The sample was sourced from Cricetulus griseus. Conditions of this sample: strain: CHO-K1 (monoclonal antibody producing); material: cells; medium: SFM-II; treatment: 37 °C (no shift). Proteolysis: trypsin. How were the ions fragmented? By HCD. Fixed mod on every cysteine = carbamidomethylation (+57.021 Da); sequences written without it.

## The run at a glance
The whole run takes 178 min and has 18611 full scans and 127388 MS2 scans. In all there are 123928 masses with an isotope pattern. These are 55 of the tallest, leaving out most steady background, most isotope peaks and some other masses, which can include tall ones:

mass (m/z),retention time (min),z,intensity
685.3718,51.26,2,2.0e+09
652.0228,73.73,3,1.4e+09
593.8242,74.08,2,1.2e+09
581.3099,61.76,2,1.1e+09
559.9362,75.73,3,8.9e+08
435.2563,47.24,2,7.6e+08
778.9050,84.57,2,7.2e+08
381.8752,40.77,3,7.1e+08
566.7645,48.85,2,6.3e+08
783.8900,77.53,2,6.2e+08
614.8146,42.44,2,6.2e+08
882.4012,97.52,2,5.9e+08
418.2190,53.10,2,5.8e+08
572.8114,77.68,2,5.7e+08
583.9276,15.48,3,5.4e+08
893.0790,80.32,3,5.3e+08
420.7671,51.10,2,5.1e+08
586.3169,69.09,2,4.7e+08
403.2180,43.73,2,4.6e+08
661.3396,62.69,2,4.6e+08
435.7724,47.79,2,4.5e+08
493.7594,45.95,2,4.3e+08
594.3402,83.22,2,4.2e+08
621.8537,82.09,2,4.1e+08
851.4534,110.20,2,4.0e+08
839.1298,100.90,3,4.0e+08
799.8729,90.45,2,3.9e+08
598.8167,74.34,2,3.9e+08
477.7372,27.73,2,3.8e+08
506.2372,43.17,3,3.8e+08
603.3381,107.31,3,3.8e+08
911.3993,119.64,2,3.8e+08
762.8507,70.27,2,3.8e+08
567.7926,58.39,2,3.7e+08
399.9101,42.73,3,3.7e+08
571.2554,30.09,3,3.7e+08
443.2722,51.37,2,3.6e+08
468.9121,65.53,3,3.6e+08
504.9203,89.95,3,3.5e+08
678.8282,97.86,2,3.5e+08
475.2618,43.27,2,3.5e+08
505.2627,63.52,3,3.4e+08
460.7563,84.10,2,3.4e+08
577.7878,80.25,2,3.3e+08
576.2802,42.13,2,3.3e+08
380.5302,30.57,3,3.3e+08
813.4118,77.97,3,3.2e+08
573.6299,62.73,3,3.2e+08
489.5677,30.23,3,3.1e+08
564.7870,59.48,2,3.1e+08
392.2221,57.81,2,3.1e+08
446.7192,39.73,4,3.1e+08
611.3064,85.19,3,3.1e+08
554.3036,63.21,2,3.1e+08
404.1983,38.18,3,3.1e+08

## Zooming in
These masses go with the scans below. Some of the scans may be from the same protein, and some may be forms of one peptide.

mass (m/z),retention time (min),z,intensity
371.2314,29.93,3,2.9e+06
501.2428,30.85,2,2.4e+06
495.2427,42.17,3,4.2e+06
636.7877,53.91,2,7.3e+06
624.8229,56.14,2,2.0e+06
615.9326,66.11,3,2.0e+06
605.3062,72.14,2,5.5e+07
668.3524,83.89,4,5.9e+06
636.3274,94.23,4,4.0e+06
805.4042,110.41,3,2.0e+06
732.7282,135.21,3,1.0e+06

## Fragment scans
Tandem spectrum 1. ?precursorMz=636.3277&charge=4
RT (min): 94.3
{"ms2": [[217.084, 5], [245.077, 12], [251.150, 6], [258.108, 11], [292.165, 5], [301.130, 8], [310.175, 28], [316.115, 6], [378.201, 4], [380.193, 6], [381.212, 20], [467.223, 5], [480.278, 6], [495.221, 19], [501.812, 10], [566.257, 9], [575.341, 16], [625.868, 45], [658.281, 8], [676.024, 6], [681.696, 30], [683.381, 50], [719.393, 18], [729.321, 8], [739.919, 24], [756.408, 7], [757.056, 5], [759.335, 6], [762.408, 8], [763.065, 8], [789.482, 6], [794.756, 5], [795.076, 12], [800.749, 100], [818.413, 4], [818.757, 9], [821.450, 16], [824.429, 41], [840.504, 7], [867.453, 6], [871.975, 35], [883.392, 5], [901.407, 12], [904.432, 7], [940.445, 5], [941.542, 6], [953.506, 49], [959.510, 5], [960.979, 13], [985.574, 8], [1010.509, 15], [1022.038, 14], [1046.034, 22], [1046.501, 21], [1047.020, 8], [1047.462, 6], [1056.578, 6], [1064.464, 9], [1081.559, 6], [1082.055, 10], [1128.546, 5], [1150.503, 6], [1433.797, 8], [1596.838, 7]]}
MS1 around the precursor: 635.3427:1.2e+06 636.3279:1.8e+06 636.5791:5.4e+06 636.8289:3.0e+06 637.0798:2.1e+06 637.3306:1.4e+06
Possible identities:
#1 AADELHYTYLDTFGRPVIVAYK (confidence 99%)
Fragment annotation:
int DT 217.084
int DE 245.077
int LH 251.150
b3 258.108
y2-H2O 292.165
int HY 301.130
y2 310.175
int ADE 316.115
int TYL 378.201
int ELH 380.193
y3 381.212
y4 480.278
int DELH 495.221
y9++ 501.812
y10++ 575.341
y11++ 625.868
y17+++ 681.696
y12++ 683.381
y18+++ 719.393
y13++ 739.919
y19+++ 762.408
y7 789.482
y20+++ 800.749
y14++ 821.450
y21+++ 824.429
y15++ 871.975
b8-H2O 883.392
b8 901.407
y16++ 953.506
y9-NH3 985.574
y17++ 1022.038
b9 1064.464
b19++ 1081.559
b19++ isotope 1082.055

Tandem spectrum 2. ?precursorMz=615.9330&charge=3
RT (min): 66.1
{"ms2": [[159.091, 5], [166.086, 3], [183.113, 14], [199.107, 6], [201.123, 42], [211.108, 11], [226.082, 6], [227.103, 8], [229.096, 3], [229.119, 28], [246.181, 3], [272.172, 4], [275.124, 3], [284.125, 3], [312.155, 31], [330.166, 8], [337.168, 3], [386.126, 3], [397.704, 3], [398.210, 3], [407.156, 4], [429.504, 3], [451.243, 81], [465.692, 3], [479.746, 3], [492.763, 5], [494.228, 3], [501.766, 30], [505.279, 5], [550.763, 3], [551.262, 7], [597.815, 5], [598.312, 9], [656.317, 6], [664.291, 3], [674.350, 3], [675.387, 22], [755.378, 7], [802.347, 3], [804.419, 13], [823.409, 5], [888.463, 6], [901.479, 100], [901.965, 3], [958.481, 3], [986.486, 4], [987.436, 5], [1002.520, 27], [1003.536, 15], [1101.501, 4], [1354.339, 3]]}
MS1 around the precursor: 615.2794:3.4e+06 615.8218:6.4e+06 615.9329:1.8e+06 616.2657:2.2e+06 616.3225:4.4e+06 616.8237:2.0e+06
Possible identities: no confident match

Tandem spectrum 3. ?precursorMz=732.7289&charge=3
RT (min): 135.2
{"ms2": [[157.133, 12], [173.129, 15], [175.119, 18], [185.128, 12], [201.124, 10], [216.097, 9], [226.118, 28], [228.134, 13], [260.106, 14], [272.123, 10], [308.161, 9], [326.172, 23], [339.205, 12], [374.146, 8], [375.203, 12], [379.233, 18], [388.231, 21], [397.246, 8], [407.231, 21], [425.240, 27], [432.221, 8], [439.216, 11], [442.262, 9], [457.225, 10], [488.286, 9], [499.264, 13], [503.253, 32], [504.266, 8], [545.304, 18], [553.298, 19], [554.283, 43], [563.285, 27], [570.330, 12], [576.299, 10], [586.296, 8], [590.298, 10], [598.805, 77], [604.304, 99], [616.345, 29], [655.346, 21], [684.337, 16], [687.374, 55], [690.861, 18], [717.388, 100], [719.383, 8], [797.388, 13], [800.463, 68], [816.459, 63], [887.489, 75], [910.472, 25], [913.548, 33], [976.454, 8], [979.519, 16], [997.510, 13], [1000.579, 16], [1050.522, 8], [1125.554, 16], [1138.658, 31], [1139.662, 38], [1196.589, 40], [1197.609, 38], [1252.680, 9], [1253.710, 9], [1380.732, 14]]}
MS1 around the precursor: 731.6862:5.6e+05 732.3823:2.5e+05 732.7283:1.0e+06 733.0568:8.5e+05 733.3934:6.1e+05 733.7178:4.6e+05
Possible identities:
#1 AAELFHQLSQALAVLTDAAAR (confidence 99%)
Fragment annotation:
int AL-CO 157.133
int LS-CO 173.129
y1 175.119
int AL 185.128
int LS 201.124
int SQ 216.097
b3 272.123
b6-H2O++ 326.172
y4 388.231
b9++ 499.264
y5 503.253
b10-H2O++ 554.283
b10++ 563.285
y6-H2O 586.296
b11-NH3++ 590.298
b11++ 598.805
y6 604.304
b12++ 655.346
b13++ 690.861
y7 717.388
b7 797.388
y8 816.459
y9 887.489
b8 910.472
b9 997.510
y10 1000.579
b10 1125.554
b11 1196.589
b13 1380.732

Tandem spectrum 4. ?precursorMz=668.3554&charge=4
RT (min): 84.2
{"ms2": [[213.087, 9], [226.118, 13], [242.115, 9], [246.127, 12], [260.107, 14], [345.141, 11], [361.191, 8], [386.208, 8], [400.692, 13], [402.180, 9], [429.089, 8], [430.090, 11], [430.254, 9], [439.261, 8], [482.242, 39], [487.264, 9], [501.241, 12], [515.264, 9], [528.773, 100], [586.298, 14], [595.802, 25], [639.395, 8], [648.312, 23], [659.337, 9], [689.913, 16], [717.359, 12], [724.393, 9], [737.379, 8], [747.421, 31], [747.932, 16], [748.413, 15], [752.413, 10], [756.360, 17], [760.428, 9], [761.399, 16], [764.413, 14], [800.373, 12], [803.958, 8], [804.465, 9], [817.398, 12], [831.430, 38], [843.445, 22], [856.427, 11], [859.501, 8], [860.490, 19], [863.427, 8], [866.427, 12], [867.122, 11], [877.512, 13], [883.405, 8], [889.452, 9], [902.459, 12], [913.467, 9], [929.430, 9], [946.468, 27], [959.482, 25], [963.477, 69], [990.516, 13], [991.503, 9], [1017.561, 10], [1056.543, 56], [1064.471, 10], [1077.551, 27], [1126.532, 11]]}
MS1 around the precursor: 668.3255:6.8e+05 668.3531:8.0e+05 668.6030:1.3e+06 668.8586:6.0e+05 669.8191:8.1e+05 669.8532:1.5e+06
Relative to scan 1, the neutral mass is about 128.11 Da heavier. The peaks in common include that scan's b9. Moved by the same mass, divided by the ion's charge: that scan's y10++ to 639.395 (y11++ here), y11++ to 689.913 (y12++ here), y12++ to 747.421 (y13++ here), y13++ to 803.958 (y14++ here), y16++ to 1017.561 (y17++ here).
Possible identities:
#1 AADELHYTYLDTFGRPVIVAYKK (confidence 90%)
Fragment annotation:
y11++ 639.395
y12++ 689.913
y18+++ 724.393
y13++ 747.421
b7 800.373
y14++ 803.958
y14++ isotope 804.465
y21+++ 843.445
y22+++ 867.122
b8-H2O 883.405
y17++ 1017.561
b9 1064.471
Probable second peptide in the scan: QLKPPAELYPEDINTFK [z=3] - y6 737.379, y7 866.427, b8 877.512, y8 963.477

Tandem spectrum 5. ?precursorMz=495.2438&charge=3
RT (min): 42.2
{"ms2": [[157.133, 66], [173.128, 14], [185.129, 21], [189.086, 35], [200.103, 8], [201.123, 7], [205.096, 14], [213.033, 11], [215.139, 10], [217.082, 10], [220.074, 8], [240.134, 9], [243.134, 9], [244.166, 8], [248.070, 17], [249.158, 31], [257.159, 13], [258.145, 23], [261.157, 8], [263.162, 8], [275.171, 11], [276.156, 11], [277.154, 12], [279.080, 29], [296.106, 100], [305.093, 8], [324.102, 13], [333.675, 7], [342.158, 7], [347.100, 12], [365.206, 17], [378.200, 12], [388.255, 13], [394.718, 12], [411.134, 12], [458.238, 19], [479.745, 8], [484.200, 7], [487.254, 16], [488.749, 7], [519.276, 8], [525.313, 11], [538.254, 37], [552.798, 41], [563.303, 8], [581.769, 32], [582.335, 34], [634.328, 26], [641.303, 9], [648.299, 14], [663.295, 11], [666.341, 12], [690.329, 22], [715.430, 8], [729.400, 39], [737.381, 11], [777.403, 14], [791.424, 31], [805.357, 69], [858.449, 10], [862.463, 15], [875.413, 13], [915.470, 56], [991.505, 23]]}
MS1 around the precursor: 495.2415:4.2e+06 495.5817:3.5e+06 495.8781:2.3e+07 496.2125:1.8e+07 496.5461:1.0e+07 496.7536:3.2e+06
Possible identities:
#1 DTYIENEKLSSGK (confidence 90%)
Fragment annotation:
a2 189.086
b2 217.082
y4 378.200
y9-H2O++ 487.254
y10++ 552.798
y11++ 634.328
y8 862.463
y9 991.505
Probable second peptide in the scan: CYSCGEFGHIQK [z=3] - y2 275.171, b2 324.102, y3 388.255, b3 411.134, y4 525.313, y5 582.335, y6 729.400, y7 858.449, y8 915.470

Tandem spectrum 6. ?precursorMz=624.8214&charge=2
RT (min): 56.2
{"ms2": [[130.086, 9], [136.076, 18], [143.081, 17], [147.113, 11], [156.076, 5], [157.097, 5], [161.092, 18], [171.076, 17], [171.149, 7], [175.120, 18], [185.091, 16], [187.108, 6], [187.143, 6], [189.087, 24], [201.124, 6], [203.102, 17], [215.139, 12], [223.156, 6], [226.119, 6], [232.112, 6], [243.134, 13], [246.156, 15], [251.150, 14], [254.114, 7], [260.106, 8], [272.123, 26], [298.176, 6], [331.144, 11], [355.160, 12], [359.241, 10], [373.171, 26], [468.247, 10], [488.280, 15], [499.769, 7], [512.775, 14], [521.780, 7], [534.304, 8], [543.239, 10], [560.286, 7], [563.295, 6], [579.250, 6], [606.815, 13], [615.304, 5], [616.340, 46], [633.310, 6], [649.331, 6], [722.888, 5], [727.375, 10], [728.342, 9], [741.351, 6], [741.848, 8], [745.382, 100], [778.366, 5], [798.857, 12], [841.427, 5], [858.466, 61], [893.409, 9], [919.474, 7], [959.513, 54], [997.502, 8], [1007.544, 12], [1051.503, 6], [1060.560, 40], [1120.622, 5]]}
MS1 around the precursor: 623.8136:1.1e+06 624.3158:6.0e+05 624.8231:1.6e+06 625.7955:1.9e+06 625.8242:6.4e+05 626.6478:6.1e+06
Possible identities:
#1 STTTLEQEIAR (confidence 99%)
Fragment annotation:
a2 161.092
b2-H2O 171.076
y1 175.120
int TT-H2O 185.091
int TL-CO 187.143
b2 189.087
int TT 203.102
int TL 215.139
int LE 243.134
y2 246.156
b3-H2O 272.123
y3 359.241
b4-H2O 373.171
y4 488.280
y9-H2O++ 521.780
b6-H2O 615.304
y5 616.340
b6 633.310
y6-H2O 727.375
y6 745.382
y7 858.466
y8 959.513
y9 1060.560

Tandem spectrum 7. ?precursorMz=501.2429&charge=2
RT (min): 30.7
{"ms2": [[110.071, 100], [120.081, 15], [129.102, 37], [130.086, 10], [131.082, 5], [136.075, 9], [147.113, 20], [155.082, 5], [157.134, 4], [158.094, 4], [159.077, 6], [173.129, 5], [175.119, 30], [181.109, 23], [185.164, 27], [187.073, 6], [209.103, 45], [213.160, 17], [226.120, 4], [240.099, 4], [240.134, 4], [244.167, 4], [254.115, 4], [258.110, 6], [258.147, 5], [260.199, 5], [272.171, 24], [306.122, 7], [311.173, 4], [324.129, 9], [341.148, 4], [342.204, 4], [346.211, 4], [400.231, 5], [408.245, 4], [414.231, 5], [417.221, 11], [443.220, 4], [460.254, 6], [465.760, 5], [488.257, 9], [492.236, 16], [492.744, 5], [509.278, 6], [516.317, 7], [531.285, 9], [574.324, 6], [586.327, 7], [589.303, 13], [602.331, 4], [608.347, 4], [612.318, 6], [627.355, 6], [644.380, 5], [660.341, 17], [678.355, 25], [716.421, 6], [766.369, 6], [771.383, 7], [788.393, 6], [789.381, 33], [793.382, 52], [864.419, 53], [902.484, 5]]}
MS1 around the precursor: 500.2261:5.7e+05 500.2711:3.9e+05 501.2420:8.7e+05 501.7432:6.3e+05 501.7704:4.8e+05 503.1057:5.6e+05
Possible identities: no peptide assigned

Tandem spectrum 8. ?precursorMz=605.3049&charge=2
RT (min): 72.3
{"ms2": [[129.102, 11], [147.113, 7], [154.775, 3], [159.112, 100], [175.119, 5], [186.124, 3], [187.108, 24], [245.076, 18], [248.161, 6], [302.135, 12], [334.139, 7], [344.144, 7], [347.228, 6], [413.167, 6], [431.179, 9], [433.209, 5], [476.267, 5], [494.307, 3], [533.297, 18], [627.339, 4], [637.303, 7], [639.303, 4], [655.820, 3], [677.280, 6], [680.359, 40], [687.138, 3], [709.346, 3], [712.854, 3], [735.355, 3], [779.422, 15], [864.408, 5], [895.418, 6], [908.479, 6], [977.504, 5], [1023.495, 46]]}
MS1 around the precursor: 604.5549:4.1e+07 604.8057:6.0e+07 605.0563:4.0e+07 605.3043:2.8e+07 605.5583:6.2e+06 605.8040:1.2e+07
Possible identities:
#1 SVDEVFGEVTK (confidence 99%)
Fragment annotation:
y1-H2O 129.102
y1 147.113
a2 159.112
b2 187.108
int DE 245.076
y2 248.161
b3 302.135
int FGE 334.139
int VDE 344.144
y3 347.228
b4-H2O 413.167
b4 431.179
int EVFG 433.209
y4 476.267
y5 533.297
y6 680.359
y7 779.422
y8 908.479
y9 1023.495

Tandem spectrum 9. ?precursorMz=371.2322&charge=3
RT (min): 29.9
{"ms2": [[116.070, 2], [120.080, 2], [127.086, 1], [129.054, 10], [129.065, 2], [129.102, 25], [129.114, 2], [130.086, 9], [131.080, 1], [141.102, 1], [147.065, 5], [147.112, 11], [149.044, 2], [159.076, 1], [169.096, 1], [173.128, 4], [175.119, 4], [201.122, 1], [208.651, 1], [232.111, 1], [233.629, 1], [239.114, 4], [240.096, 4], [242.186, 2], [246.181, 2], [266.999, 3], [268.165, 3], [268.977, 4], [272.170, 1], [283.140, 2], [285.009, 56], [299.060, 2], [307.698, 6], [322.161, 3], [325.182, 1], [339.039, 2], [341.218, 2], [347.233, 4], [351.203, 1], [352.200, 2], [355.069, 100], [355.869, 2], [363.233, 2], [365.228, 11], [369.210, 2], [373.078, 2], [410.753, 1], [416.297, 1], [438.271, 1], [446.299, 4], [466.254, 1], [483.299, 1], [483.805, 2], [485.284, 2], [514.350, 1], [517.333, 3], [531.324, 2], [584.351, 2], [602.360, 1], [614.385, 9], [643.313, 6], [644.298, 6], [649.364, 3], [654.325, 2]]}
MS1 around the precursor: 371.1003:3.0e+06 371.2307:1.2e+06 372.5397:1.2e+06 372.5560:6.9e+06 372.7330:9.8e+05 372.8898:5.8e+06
Possible identities:
#1 QQIKPAVTVK (confidence 99%)
Fragment annotation:
y1-H2O 129.102
y1-NH3 130.086
y1 147.112
b2-H2O 239.114
b2-NH3 240.096
y2 246.181
int PAV 268.165
y6++ 307.698
b6-NH3++ 325.182
y3 347.233
b3-H2O 352.200
y7-NH3++ 363.233
prec-H2O+++ 365.228
y4 446.299
b9++ 483.299
y9-NH3++ 483.805
y5 517.333
y6 614.385
b6-NH3 649.364

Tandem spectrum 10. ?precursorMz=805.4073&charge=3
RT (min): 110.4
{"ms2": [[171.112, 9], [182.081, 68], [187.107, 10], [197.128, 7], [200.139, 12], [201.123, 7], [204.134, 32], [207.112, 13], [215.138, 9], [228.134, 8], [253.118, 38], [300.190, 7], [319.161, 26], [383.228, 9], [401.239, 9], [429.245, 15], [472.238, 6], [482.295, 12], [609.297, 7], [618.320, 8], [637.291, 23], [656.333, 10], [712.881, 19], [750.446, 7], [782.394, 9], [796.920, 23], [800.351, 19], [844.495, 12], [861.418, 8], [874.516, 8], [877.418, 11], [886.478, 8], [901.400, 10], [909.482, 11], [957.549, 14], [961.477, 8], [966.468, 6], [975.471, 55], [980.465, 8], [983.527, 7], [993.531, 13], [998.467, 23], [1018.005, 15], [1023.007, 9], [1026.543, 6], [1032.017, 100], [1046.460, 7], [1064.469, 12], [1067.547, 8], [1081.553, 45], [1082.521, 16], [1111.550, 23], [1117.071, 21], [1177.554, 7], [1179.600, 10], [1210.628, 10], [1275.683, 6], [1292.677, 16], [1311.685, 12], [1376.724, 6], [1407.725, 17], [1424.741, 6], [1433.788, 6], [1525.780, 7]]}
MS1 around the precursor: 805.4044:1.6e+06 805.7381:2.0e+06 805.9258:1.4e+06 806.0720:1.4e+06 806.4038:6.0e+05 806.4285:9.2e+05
Against scan 1, the neutral mass is about 128.08 Da lighter. Recurring here: that scan's b8, b9 and b19++.
Possible identities:
#1 AADELHYTYLDTFGRPVIVAY (confidence 99%)
Fragment annotation:
int VA 171.112
y1 182.081
int PV 197.128
y2 253.118
y8-NH3++ 429.245
a6 609.297
b6 637.291
b7 800.351
y8 874.516
b15++ 877.418
b8 901.400
b17-H2O++ 966.468
b17++ 975.471
b18-H2O++ 1023.007
b18++ 1032.017
b9-H2O 1046.460
b9 1064.469
b19++ 1081.553
b20++ 1117.071
b10 1177.554

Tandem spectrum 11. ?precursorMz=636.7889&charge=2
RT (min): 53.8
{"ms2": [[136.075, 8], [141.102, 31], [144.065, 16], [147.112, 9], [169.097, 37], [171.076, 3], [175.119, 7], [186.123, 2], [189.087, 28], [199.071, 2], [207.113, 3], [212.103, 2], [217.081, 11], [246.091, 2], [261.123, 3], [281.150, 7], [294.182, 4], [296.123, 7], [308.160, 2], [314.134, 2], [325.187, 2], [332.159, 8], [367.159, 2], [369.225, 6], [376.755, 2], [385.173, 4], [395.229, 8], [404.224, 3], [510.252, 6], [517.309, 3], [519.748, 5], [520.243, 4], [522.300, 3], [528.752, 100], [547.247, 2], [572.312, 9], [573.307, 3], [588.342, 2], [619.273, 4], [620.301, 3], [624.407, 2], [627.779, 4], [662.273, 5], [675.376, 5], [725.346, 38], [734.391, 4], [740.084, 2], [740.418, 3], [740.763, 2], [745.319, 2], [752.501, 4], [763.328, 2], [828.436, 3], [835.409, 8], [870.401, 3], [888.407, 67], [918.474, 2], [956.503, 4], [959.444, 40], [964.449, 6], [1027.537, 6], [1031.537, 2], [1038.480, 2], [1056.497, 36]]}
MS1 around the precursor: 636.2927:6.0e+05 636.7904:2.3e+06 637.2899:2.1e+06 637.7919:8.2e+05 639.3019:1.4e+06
Possible identities:
#1 DTPAYSQDTFK (confidence 99%)
Fragment annotation:
Y immonium 136.075
int PA-CO 141.102
y1 147.112
int PA 169.097
a2 189.087
b2-H2O 199.071
b2 217.081
y2 294.182
b3-H2O 296.123
b3 314.134
int PAY 332.159
b4-H2O 367.159
b4 385.173
y3 395.229
y4 510.252
y9-H2O++ 519.748
y9-NH3++ 520.243
y9++ 528.752
int PAYSQ 547.247
y5-H2O 620.301
prec-H2O++ 627.779
int PAYSQD 662.273
y6 725.346
b7-H2O 745.319
b7 763.328
y7-H2O 870.401
y7 888.407
y8 959.444
y9-H2O 1038.480
y9 1056.497

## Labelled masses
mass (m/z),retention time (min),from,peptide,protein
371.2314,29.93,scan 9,QQIKPAVTVK,Commd2
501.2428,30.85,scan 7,not assigned,-
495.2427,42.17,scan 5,DTYIENEKLSSGK,Rpn1
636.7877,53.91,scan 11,DTPAYSQDTFK,Rpn1
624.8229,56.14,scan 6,STTTLEQEIAR,Dnajc17
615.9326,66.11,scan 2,not assigned,-
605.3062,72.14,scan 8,SVDEVFGEVTK,Cmpk1
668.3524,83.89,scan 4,AADELHYTYLDTFGRPVIVAYKK,Rpn1
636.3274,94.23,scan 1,AADELHYTYLDTFGRPVIVAYK,Rpn1
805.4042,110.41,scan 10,AADELHYTYLDTFGRPVIVAY,Rpn1
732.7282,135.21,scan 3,AAELFHQLSQALAVLTDAAAR,Dnajc17

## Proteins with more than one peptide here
- Scans 1, 4, 5, 10 and 11: 5 peptides of Dolichyl-diphosphooligosaccharide--protein glycosyltransferase subunit 1 (Rpn1, G3HID0). These scans cover residues 207-217, 394-416 and 582-594 of its 609 residues.
- Scans 3 and 6: 2 peptides of DnaJ homolog subfamily C member 17 (Dnajc17, G3HYR8). These scans cover residues 49-69 and 120-130 of its 303 residues.